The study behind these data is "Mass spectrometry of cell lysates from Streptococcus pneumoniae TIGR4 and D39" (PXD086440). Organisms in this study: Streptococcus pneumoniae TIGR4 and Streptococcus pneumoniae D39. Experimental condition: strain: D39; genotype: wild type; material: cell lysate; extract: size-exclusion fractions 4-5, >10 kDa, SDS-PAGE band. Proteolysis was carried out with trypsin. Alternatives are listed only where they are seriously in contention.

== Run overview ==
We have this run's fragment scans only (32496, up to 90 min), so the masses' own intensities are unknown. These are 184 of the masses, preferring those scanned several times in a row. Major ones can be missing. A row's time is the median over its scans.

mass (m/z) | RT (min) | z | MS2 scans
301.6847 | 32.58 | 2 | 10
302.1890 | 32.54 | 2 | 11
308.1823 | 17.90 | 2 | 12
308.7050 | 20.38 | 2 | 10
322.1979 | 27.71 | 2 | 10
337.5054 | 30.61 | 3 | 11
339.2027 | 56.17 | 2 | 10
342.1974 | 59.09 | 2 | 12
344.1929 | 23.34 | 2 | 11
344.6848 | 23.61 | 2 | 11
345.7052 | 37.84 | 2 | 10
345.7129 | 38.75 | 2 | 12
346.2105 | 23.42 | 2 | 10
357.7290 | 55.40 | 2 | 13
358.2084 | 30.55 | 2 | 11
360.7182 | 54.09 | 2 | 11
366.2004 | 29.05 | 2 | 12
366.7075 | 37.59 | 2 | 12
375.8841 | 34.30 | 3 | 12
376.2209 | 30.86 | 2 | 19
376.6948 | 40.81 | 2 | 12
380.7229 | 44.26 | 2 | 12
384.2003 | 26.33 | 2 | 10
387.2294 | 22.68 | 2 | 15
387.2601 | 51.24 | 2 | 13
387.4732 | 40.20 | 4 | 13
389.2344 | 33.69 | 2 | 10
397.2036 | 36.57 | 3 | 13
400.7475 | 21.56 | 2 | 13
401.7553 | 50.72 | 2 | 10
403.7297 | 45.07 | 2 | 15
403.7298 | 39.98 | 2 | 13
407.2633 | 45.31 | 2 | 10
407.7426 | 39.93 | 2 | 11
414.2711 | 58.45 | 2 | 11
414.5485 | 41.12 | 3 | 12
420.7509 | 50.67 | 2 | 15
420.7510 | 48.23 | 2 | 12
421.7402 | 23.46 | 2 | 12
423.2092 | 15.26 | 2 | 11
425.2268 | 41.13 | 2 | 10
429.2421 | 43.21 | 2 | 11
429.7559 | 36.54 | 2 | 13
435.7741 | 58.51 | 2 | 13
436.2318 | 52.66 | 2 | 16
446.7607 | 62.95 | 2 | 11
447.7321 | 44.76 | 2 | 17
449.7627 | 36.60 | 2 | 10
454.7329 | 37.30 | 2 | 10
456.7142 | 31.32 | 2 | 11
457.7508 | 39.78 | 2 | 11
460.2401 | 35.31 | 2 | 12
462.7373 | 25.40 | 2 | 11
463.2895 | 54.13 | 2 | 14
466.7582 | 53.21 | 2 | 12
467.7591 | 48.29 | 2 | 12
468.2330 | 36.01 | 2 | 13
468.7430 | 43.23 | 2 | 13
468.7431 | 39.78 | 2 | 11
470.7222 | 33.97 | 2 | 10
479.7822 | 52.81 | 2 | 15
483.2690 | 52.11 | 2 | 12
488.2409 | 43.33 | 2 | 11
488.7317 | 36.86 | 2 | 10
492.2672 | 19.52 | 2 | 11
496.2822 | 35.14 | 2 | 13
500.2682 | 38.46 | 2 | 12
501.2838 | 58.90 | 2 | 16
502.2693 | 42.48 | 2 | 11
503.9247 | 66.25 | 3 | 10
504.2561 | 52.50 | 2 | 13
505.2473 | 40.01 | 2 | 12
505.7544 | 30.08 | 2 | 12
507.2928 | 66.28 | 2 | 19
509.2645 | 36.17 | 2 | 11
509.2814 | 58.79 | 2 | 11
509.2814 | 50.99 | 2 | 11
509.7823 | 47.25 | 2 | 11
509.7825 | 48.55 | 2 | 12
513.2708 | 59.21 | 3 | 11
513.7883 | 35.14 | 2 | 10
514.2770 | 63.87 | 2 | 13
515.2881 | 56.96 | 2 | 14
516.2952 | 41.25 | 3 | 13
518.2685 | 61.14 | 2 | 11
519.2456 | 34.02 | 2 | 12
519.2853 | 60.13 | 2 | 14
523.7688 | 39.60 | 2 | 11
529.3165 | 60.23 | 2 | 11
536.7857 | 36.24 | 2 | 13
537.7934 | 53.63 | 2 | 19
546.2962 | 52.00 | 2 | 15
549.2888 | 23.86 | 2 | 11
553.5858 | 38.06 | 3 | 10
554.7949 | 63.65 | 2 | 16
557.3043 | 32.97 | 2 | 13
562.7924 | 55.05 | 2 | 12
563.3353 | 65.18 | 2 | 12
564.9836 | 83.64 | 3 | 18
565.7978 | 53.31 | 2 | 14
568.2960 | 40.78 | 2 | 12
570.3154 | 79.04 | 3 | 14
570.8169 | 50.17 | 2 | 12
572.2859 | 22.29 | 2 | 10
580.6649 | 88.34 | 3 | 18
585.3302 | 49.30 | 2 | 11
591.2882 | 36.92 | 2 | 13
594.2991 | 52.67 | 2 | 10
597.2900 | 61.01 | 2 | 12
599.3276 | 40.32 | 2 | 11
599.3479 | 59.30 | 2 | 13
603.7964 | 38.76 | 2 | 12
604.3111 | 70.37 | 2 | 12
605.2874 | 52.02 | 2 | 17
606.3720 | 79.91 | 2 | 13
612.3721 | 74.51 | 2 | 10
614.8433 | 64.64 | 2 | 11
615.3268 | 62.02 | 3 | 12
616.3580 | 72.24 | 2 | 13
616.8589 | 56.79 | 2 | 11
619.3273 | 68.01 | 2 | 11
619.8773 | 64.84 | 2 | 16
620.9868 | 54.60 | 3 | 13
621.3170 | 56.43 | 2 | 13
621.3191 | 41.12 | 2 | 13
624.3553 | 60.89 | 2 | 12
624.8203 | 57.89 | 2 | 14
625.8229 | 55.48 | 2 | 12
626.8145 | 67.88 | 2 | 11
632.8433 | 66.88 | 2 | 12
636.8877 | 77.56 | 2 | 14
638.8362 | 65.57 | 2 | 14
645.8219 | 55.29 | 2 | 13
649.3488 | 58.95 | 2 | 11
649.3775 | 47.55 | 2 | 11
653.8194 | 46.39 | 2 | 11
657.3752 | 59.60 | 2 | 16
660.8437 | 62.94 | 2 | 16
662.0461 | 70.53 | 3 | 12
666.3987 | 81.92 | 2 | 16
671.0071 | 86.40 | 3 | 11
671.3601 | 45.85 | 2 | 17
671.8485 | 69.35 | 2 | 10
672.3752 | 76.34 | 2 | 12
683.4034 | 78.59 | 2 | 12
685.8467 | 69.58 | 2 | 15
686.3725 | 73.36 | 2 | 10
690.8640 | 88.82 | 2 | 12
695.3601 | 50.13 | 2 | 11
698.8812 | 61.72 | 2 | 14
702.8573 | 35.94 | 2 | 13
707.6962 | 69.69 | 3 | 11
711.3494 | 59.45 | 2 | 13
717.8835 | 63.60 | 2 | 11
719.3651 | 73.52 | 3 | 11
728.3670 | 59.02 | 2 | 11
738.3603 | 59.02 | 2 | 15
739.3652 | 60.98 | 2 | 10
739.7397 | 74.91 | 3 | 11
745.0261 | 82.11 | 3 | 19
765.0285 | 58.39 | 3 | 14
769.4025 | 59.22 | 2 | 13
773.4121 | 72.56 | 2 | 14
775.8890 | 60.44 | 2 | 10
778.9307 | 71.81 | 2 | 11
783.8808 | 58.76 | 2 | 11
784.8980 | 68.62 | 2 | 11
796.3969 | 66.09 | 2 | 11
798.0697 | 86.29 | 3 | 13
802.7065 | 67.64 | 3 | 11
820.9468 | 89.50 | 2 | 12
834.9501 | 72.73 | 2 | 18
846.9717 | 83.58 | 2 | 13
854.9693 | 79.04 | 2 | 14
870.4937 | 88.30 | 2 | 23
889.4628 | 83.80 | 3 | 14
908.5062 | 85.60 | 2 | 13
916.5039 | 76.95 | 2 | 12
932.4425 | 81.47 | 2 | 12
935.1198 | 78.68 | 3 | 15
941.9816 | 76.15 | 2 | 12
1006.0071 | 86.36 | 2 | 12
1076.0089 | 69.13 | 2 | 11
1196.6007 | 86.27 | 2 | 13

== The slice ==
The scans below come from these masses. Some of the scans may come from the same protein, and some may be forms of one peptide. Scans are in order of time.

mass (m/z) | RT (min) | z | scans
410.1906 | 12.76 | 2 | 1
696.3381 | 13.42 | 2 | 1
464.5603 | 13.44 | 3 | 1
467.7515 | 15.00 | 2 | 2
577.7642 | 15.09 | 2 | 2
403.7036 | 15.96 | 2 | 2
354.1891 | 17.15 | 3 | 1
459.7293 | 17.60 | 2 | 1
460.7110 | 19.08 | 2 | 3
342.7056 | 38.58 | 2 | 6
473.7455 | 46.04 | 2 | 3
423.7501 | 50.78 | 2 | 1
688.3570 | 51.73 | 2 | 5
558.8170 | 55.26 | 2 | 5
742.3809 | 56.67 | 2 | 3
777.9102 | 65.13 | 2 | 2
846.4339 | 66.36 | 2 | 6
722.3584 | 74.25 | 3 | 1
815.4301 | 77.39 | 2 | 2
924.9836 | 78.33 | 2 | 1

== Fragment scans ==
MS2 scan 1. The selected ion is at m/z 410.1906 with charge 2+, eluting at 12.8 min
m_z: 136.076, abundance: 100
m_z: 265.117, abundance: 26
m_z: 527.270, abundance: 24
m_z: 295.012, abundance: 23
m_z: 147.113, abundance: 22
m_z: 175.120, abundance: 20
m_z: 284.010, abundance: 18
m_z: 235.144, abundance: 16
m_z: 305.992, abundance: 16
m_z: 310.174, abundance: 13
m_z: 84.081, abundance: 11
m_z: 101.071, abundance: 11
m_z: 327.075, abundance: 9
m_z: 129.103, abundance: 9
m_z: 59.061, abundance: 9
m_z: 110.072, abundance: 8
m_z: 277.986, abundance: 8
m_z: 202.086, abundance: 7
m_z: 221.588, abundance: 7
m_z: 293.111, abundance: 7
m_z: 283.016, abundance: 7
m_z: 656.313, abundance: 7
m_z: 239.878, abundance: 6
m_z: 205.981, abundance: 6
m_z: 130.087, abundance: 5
Fragment annotation:
mz,ion
175.12,y1 +R
527.27,y5
656.31,y6 +E
293.11,b2 +YE
265.12,a2
110.07,immonium H
136.08,immonium Y
Proposed peptide: YESGAHR
Certainty: weak
Competing matches: n/a
From: Peptide chain release factor 1 (prfA, Q97R20), if the peptide is right

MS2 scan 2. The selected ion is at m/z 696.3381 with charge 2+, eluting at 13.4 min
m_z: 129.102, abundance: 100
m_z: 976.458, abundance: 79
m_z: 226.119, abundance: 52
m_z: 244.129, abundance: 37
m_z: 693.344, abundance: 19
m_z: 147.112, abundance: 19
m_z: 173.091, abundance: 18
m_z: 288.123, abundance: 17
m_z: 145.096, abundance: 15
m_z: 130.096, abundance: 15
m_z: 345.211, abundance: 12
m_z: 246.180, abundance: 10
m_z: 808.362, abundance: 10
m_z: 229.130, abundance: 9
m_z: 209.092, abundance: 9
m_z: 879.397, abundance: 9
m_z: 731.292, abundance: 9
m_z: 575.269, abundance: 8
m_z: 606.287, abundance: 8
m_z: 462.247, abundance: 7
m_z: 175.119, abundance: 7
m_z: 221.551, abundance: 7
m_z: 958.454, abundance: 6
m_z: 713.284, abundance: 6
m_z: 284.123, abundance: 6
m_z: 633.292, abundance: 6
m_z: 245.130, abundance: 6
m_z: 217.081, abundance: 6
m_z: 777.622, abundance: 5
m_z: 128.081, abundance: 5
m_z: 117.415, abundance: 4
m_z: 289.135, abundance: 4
Fragment annotation:
mz,ion
147.11,y1 +K
246.18,y2 +V
462.25,y4 +SE
693.34,y7 +SGS
808.36,y8 +D
879.40,y9 +A
976.46,y10 +P
173.09,b2 +TA
288.12,b3 +D
129.10,y1-18
958.45,y10-18
145.10,a2
284.12,internal PAD
Proposed peptide: TADKPADSGSSEVK
Certainty: very strong
Competing matches: n/a
From: Maltooligosaccharide ABC transporter solute-binding lipoprotein (malX, P59213)

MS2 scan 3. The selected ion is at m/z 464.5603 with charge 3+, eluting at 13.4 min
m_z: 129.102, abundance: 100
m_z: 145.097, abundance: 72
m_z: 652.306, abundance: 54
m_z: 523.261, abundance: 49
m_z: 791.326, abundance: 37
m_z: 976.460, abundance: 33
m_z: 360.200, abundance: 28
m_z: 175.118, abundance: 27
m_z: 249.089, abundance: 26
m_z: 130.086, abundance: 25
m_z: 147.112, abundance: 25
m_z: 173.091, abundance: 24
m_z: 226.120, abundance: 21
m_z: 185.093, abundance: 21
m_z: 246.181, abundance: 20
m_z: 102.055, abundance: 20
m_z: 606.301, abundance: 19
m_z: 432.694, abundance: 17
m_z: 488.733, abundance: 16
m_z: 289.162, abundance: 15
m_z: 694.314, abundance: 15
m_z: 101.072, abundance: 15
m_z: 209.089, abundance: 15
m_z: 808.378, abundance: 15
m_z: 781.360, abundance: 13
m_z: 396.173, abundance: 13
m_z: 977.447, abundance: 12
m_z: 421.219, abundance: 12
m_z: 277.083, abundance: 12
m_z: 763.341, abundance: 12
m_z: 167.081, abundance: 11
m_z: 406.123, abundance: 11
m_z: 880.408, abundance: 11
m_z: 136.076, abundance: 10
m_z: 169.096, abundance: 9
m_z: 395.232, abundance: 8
Same neutral mass as scan 2, in a different charge state and at about the same time. The peaks in common include scan 2's b2, y1, y2, y8 and y10.
Fragment annotation:
mz,ion
147.11,y1 +K
246.18,y2 +V
606.30,y6
808.38,y8 +DS
976.46,y10 +PA
488.73,y10(2+)
173.09,b2 +TA
129.10,y1-18
130.09,y1-17
396.17,y8-17(2+)
145.10,a2
102.06,immonium E
Proposed peptide: TADKPADSGSSEVK
Certainty: strong
Competing matches: n/a
From: Maltooligosaccharide ABC transporter solute-binding lipoprotein (malX, P59213)

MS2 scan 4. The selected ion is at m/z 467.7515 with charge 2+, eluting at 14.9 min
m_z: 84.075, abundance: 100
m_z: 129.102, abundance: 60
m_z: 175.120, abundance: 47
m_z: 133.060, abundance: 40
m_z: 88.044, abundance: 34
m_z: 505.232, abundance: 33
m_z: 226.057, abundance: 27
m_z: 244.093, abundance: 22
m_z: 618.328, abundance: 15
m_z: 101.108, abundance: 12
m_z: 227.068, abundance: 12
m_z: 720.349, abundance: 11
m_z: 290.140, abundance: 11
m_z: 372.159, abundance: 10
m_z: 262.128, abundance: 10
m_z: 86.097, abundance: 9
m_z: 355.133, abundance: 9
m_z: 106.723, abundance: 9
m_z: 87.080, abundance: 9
Fragment annotation:
mz,ion
175.12,y1 +R
290.14,y2 +D
505.23,y5 +GTG
618.33,y6 +I
101.11,a1
86.10,immonium L/I
Proposed peptide: KSTIGTGDR
Certainty: very strong
Competing matches: n/a
From: Peptide chain release factor 1 (prfA, Q97R20)

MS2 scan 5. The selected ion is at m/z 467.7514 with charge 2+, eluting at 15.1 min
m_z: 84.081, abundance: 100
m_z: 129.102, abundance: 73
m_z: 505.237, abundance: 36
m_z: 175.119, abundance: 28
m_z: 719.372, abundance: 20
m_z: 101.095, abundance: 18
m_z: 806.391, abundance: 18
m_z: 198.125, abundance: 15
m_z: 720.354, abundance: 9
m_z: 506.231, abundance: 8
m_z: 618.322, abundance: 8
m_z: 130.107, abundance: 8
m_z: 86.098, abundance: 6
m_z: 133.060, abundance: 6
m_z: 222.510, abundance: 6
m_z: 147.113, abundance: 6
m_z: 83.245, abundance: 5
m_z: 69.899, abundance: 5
The same precursor as scan 4 and at about the same time. Shared peaks include that scan's y1, y5 and y6.
Fragment annotation:
mz,ion
175.12,y1 +R
505.24,y5
618.32,y6 +I
719.37,y7 +T
806.39,y8 +S
198.13,b2-18
84.08,immonium K-17
86.10,immonium L/I
Proposed peptide: KSTIGTGDR
Certainty: very strong
Competing matches: n/a
From: Peptide chain release factor 1 (prfA, Q97R20)

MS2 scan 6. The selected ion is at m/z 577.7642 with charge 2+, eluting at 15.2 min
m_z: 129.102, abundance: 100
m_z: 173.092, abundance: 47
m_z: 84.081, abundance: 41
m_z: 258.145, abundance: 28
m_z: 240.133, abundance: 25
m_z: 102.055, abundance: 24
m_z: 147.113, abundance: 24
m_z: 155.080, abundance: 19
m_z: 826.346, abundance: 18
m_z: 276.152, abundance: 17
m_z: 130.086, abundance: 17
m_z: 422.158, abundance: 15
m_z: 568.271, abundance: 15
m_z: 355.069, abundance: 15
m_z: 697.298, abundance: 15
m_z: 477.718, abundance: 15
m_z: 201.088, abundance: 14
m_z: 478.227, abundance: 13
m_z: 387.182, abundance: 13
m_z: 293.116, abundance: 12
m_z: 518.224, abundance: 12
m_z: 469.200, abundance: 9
Fragment annotation:
mz,ion
147.11,y1 +K
276.15,y2 +E
568.27,y4 +YE
697.30,y5 +E
826.35,y6 +E
477.72,y7(2+) +K
201.09,b2 +AE
129.10,y1-18
130.09,y1-17
258.15,y2-18
387.18,y3-18
173.09,a2
422.16,internal EEY
84.08,immonium K-17
102.06,immonium E
Proposed peptide: AEKEEYEEK
Certainty: very strong
Competing matches: n/a
From: Peptide chain release factor 1 (prfA, Q97R20)

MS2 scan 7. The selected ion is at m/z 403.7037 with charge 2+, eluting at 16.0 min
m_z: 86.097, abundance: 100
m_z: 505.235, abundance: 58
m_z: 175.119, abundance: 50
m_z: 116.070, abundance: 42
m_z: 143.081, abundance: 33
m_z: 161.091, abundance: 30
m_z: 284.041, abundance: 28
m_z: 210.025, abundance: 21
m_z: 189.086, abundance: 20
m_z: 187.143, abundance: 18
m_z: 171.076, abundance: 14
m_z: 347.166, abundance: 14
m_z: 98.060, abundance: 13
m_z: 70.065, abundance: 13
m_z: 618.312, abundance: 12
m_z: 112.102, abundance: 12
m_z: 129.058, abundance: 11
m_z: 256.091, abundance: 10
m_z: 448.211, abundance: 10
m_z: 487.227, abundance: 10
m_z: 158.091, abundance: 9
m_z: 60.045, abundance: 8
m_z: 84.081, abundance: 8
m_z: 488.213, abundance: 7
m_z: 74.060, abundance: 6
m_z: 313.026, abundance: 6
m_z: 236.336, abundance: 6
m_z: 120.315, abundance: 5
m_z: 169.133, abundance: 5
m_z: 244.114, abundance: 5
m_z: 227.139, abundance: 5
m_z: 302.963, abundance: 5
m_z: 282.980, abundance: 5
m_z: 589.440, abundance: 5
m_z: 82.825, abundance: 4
Relative to scan 5, the neutral mass is about 128.10 Da lighter. Shared peaks include that scan's y1, y5 and y6.
Fragment annotation:
mz,ion
175.12,y1 +R
347.17,y3 +GD
448.21,y4 +T
505.24,y5 +G
618.31,y6 +I
189.09,b2 +ST
158.09,y1-17
487.23,y5-18
488.21,y5-17
244.11,y5-18(2+)
171.08,b2-18
60.05,a1
161.09,a2
74.06,immonium T
86.10,immonium L/I
Proposed peptide: STIGTGDR
Certainty: very strong
Competing matches: n/a
From: Peptide chain release factor 1 (prfA, Q97R20)

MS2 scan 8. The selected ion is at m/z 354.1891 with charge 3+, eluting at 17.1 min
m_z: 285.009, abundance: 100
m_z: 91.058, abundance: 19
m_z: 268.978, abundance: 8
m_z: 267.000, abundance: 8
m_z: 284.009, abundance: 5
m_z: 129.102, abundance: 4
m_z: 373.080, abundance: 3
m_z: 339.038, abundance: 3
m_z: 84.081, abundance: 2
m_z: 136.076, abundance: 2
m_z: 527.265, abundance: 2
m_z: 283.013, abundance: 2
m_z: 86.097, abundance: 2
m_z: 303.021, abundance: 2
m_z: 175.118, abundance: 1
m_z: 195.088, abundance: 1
Fragment annotation:
mz,ion
175.12,y1 +R
527.27,y5
84.08,immonium K-17
86.10,immonium L/I
136.08,immonium Y
Proposed peptide: LKYESGAHR
Certainty: strong
Competing matches: n/a
From: Peptide chain release factor 1 (prfA, Q97R20)

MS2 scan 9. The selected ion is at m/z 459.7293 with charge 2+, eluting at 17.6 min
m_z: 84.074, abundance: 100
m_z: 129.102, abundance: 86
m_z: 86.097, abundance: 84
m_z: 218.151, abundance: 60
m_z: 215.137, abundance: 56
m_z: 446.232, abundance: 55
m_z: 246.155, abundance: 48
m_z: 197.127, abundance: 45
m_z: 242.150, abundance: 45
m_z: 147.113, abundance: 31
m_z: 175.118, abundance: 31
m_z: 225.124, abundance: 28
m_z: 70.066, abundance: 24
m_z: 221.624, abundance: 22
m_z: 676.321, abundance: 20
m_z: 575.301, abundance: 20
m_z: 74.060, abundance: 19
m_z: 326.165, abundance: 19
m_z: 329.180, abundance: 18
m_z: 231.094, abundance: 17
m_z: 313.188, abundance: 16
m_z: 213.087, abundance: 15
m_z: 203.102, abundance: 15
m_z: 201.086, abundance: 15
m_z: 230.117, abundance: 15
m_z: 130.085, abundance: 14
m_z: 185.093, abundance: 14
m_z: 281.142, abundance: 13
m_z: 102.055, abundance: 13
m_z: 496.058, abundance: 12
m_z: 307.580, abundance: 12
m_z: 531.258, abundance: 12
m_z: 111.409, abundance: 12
Fragment annotation: none
Proposed peptide: no reliable match

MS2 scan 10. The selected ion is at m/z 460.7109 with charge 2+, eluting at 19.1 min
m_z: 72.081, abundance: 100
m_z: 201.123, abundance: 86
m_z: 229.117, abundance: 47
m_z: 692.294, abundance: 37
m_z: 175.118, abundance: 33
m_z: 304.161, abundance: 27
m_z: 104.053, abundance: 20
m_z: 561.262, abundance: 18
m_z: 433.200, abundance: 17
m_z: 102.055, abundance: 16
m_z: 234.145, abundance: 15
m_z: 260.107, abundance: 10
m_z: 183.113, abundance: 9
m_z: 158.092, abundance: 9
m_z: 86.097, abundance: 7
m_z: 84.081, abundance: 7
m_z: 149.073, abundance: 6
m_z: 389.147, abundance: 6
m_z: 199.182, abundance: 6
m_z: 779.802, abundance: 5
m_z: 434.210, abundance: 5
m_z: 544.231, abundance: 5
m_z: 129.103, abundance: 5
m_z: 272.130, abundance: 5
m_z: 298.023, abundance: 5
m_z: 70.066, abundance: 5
Fragment annotation:
mz,ion
175.12,y1 +R
304.16,y2 +E
433.20,y3 +E
561.26,y4 +Q
692.29,y5 +M
229.12,b2 +VE
158.09,y1-17
544.23,y4-17
272.13,y4-18(2+)
201.12,a2
260.11,internal MQ
389.15,internal EMQ
72.08,immonium V
102.06,immonium E
104.05,immonium M
Proposed peptide: VEMQEER
Certainty: very strong
Competing matches: n/a
From: Peptide chain release factor 1 (prfA, Q97R20)

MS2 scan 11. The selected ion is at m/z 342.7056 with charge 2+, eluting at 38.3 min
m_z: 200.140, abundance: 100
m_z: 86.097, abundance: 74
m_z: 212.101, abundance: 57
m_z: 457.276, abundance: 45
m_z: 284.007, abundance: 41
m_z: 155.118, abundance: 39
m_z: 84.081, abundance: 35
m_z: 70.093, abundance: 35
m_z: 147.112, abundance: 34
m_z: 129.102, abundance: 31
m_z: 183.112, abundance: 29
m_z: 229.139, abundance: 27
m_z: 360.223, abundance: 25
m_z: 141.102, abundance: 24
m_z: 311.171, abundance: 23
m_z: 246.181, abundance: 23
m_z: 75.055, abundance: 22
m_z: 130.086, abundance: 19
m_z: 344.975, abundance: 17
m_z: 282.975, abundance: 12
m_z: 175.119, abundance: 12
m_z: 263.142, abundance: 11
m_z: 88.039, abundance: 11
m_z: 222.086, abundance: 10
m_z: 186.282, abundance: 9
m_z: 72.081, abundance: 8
Fragment annotation: none
Proposed peptide: unknown

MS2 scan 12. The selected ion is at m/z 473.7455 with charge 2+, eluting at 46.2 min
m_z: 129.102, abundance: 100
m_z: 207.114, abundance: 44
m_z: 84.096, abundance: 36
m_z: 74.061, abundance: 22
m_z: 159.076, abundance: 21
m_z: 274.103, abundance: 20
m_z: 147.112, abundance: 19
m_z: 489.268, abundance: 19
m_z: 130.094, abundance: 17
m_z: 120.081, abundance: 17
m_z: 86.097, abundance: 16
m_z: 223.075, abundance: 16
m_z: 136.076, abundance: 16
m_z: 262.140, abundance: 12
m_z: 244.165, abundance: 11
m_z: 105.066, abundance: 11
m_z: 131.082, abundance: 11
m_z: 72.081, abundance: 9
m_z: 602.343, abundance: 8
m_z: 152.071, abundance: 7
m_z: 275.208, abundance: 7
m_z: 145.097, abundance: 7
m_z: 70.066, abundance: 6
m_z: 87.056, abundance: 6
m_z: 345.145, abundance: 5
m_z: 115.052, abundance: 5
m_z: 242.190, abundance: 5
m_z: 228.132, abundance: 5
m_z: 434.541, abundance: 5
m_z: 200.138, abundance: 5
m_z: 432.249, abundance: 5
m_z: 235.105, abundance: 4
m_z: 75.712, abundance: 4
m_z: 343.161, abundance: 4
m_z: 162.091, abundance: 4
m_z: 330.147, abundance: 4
Fragment annotation:
mz,ion
147.11,y1 +K
262.14,y2 +D
432.25,y4 +GL
489.27,y5 +G
602.34,y6 +L
159.08,b2 +TG
274.10,b3 +D
345.15,b4 +A
129.10,y1-18
74.06,a1
131.08,a2
228.13,internal LGG
343.16,internal GGLD
86.10,immonium L/I
Proposed peptide: TGDALGGLDK
Certainty: very strong
Competing matches: n/a
From: Maltooligosaccharide ABC transporter solute-binding lipoprotein (malX, P59213)

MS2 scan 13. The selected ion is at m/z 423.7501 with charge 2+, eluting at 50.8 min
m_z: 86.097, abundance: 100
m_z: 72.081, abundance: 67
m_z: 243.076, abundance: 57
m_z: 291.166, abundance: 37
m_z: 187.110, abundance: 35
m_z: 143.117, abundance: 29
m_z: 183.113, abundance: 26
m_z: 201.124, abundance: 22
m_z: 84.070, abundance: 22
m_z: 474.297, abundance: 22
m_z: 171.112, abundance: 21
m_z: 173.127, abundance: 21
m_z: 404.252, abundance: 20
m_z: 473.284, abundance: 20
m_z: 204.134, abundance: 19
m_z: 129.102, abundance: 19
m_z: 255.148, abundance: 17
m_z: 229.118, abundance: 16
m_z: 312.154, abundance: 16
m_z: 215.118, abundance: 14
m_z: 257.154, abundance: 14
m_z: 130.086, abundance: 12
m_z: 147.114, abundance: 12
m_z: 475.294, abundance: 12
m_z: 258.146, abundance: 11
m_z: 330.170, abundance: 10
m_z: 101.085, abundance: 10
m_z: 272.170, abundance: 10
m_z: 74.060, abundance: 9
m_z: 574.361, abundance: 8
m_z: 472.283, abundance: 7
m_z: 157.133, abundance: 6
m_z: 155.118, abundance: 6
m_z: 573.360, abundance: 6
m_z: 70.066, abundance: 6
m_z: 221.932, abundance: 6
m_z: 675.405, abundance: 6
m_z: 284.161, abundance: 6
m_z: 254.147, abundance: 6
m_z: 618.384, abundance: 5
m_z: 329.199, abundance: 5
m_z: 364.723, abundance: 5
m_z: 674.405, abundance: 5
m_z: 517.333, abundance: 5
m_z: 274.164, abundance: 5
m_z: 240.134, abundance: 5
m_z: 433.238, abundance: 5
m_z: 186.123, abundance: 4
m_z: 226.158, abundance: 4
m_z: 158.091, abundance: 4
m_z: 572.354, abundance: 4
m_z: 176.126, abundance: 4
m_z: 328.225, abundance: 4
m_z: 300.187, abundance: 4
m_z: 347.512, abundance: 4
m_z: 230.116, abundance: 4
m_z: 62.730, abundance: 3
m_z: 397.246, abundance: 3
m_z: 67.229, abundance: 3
Fragment annotation:
mz,ion
147.11,y1 +K
204.13,y2 +G
291.17,y3 +S
404.25,y4 +L
517.33,y5 +I
618.38,y6 +T
229.12,b2 +LD
330.17,b3 +T
129.10,y1-18
130.09,y1-17
186.12,y2-18
187.11,y2-17
312.15,b3-18
201.12,a2
240.13,internal LSG-18
258.15,internal LSG
328.23,internal TIL
74.06,immonium T
86.10,immonium L/I
Proposed peptide: LDTILSGK
Certainty: very strong
Competing matches: n/a
From: Peptide chain release factor 1 (prfA, Q97R20)

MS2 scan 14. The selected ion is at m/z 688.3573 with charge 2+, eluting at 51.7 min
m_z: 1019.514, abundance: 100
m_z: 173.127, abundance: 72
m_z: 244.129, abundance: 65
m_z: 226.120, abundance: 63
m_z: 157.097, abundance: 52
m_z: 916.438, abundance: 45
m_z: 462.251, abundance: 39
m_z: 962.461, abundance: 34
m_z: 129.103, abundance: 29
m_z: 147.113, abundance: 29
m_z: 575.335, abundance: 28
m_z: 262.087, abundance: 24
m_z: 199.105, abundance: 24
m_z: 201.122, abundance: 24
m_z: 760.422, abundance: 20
Fragment annotation:
mz,ion
147.11,y1 +K
462.25,y4 +SEV
575.34,y5 +L
760.42,y7 +GQ
962.46,y9 +SD
1019.51,y10 +G
157.10,b2 +VG
244.13,b3 +S
226.12,b3-18
129.10,a2
173.13,internal SL-28
201.12,internal SL
Proposed peptide: VGSLGSDGQLSEVK
Certainty: very strong
Competing matches: n/a
From: Maltooligosaccharide ABC transporter solute-binding lipoprotein (malX, P59213)

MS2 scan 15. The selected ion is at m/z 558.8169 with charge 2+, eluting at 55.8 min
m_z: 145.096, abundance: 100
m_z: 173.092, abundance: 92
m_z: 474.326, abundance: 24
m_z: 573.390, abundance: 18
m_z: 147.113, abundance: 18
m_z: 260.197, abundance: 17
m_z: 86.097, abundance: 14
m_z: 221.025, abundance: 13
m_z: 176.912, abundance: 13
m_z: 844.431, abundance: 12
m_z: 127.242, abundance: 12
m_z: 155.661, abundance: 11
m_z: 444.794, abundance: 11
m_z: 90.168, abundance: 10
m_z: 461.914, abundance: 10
Fragment annotation:
mz,ion
147.11,y1 +K
260.20,y2 +I
474.33,y4 +TL
573.39,y5 +V
173.09,b2 +TA
145.10,a2
86.10,immonium L/I
Proposed peptide: TAANDAVTLIK
Certainty: very strong
Competing matches: n/a
From: Maltooligosaccharide ABC transporter solute-binding lipoprotein (malX, P59213)

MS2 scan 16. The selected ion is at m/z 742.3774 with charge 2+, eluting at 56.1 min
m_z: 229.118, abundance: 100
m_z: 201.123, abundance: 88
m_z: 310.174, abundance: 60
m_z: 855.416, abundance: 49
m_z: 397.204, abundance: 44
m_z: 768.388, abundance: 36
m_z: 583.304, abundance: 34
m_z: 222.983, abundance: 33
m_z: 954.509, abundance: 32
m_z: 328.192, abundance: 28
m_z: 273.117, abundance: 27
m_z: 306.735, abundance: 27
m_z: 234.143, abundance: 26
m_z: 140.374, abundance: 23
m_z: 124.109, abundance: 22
Fragment annotation:
mz,ion
234.14,y2 +SK
397.20,y3 +Y
583.30,y5 +SV
768.39,y7 +GQ
855.42,y8 +S
229.12,b2 +EV
328.19,b3 +V
310.17,b3-18
201.12,a2
273.12,internal SGQ
Proposed peptide: EVVAMVSGQSVYSK
Certainty: very strong
Competing matches: n/a
From: Peptide chain release factor 1 (prfA, Q97R20)

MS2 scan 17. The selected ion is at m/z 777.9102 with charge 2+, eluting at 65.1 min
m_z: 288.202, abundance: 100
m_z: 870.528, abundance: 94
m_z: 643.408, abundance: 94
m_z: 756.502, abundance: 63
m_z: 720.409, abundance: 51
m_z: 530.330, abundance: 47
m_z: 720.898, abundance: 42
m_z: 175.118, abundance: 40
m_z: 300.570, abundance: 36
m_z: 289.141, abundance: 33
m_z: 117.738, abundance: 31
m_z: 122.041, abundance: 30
Fragment annotation:
mz,ion
175.12,y1 +R
288.20,y2 +I
530.33,y4 +LE
643.41,y5 +I
756.50,y6 +I
870.53,y7 +N
720.41,y12(2+)
Proposed peptide: DPNDDKNIILEIR
Certainty: very strong
Competing matches: n/a
From: Peptide chain release factor 1 (prfA, Q97R20)

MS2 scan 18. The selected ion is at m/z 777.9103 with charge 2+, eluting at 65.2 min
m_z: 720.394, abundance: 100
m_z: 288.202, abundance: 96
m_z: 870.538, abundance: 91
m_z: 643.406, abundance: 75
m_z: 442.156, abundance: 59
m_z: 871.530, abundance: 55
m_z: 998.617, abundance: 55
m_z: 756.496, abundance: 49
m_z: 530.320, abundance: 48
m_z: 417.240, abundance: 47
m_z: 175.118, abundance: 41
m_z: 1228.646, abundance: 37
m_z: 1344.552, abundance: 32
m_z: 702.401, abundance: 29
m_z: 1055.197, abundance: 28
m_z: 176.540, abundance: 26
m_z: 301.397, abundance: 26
Same precursor as scan 17 and at about the same time. The peaks in common include scan 17's y1, y2, y4, y5, y6, y7 and y12(2+).
Fragment annotation:
mz,ion
175.12,y1 +R
288.20,y2 +I
417.24,y3 +E
530.32,y4 +L
643.41,y5 +I
756.50,y6 +I
870.54,y7 +N
998.62,y8 +K
720.39,y12(2+)
442.16,b4
Proposed peptide: DPNDDKNIILEIR
Certainty: very strong
Competing matches: n/a
From: Peptide chain release factor 1 (prfA, Q97R20)

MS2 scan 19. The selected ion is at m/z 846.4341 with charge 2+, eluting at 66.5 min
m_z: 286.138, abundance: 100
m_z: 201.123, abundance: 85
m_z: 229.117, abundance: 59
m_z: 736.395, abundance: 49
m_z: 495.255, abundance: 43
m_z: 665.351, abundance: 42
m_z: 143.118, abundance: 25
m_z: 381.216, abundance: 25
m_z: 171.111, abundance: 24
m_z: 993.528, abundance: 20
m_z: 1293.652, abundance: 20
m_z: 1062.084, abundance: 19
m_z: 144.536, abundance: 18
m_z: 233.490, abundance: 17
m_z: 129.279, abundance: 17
Fragment annotation:
mz,ion
381.22,y3 +YAK
495.26,y4 +N
665.35,y6 +GI
736.40,y7 +A
993.53,y10 +GSI
1293.65,y13 +AND
229.12,b2 +DI
286.14,b3 +G
201.12,a2
143.12,internal IG-28
171.11,internal IG
Proposed peptide: DIGLANDGSIAGINYAK
Certainty: very strong
Competing matches: n/a
From: a variant or close relative of Maltooligosaccharide ABC transporter solute-binding lipoprotein (malX, P59213)

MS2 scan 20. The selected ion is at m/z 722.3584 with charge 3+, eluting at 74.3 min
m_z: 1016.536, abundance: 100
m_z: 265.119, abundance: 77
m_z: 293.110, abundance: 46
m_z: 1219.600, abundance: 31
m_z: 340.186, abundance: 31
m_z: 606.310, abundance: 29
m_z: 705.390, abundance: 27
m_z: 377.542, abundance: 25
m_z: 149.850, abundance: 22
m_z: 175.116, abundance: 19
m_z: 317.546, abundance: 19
Fragment annotation:
mz,ion
175.12,y1 +R
606.31,y5
705.39,y6 +V
1016.54,y9 +PDV
293.11,b2 +YE
265.12,a2
Proposed peptide: YEELGELLSDPDVVSDTKR
Certainty: strong
Competing matches: n/a
From: Peptide chain release factor 1 (prfA, Q97R20)

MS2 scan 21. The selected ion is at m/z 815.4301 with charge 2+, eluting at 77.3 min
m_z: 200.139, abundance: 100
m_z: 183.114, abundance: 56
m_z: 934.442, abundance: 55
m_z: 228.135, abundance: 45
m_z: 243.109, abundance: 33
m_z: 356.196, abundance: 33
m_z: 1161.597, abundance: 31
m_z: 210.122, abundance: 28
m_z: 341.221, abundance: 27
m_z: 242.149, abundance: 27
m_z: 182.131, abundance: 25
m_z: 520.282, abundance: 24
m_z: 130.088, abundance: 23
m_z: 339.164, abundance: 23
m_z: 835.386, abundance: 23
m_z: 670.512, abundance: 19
Fragment annotation:
mz,ion
520.28,y4
835.39,y7 +DAE
934.44,y8 +V
1161.60,y10 +NI
228.14,b2 +QV
341.22,b3 +L
130.09,y1-17
210.12,b2-18
200.14,a2
242.15,internal LQ
243.11,internal QN
356.20,internal LQN
Proposed peptide: QVLQNIVDAEEMIK
Certainty: strong
Competing matches: n/a
From: Peptide chain release factor 1 (prfA, Q97R20)

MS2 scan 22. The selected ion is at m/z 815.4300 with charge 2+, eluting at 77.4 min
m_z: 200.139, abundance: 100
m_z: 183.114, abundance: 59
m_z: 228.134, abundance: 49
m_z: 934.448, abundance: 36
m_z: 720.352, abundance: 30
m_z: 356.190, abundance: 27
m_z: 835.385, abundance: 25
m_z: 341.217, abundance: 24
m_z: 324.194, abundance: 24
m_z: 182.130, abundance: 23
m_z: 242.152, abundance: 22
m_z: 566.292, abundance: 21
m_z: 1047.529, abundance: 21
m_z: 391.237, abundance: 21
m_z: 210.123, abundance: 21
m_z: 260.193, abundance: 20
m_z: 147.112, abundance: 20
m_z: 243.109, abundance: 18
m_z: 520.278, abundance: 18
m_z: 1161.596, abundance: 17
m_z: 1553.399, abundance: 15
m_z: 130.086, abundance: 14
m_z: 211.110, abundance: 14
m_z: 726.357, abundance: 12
The same precursor as scan 21 and at about the same time. Shared peaks include scan 21's b2, b3, y4, y7, y8 and y10.
Fragment annotation:
mz,ion
147.11,y1 +K
260.19,y2 +I
391.24,y3 +M
520.28,y4 +E
720.35,y6 +AE
835.39,y7 +D
934.45,y8 +V
1047.53,y9 +I
1161.60,y10 +N
228.13,b2 +QV
341.22,b3 +L
130.09,y1-17
210.12,b2-18
211.11,b2-17
324.19,b3-17
566.29,b5-17
200.14,a2
243.11,internal QN
356.19,internal LQN
Proposed peptide: QVLQNIVDAEEMIK
Certainty: very strong
Competing matches: n/a
From: Peptide chain release factor 1 (prfA, Q97R20)

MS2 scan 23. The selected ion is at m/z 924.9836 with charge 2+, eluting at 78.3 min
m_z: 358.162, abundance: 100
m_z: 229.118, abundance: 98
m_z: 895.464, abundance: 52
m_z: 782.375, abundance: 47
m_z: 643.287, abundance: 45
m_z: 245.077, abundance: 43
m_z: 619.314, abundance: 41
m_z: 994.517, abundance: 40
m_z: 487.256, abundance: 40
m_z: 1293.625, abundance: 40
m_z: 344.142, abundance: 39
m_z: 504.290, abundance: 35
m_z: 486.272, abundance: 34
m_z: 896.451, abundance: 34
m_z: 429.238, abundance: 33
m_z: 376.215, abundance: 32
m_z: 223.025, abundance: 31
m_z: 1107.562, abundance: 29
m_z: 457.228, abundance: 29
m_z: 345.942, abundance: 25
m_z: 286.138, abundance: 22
Fragment annotation:
mz,ion
376.22,y3 +TQK
619.31,y5 +DQ
782.38,y6 +Y
895.46,y7 +L
994.52,y8 +V
229.12,b2 +LD
358.16,b3 +E
457.23,b4 +V
486.27,y4-18
487.26,y4-17
429.24,a4
245.08,internal DE
286.14,internal VDA
Proposed peptide: LDEVVDALVLYDQTQK
Certainty: very strong
Competing matches: n/a
From: Peptide chain release factor 1 (prfA, Q97R20)

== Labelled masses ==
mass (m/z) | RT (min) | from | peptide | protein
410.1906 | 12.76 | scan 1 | YESGAHR (uncertain) | prfA, if the peptide is right
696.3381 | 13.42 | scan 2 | TADKPADSGSSEVK | malX
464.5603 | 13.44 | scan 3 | TADKPADSGSSEVK | malX
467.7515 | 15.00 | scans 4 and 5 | KSTIGTGDR | prfA
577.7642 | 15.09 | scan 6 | AEKEEYEEK | prfA
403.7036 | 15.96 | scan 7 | STIGTGDR | prfA
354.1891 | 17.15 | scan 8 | LKYESGAHR | prfA
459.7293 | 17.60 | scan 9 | unknown | -
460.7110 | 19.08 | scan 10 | VEMQEER | prfA
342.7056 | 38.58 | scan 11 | unknown | -
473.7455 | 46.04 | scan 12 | TGDALGGLDK | malX
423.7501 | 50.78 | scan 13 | LDTILSGK | prfA
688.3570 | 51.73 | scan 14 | VGSLGSDGQLSEVK | malX
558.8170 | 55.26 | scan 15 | TAANDAVTLIK | malX
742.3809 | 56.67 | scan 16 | EVVAMVSGQSVYSK | prfA
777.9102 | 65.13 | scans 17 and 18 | DPNDDKNIILEIR | prfA
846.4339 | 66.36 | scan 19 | DIGLANDGSIAGINYAK | a variant or close relative of malX
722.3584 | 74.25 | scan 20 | YEELGELLSDPDVVSDTKR | prfA
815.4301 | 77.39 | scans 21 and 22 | QVLQNIVDAEEMIK | prfA
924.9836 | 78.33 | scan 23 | LDEVVDALVLYDQTQK | prfA

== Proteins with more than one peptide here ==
- Scans 2, 3, 12, 14, 15 and 19: 5 peptides of Maltooligosaccharide ABC transporter solute-binding lipoprotein (malX, P59213) or of its close relatives.
- Scans 4, 5, 6, 7, 8, 10, 13, 16, 17, 18, 20, 21, 22 and 23: 11 peptides of Peptide chain release factor 1 (prfA, Q97R20). These scans cover residues 14-32, 55-68, 89-97, 106-118, 163-185, 256-262, 296-304 and 330-353 of its 359 residues. Scan 1 may belong here too.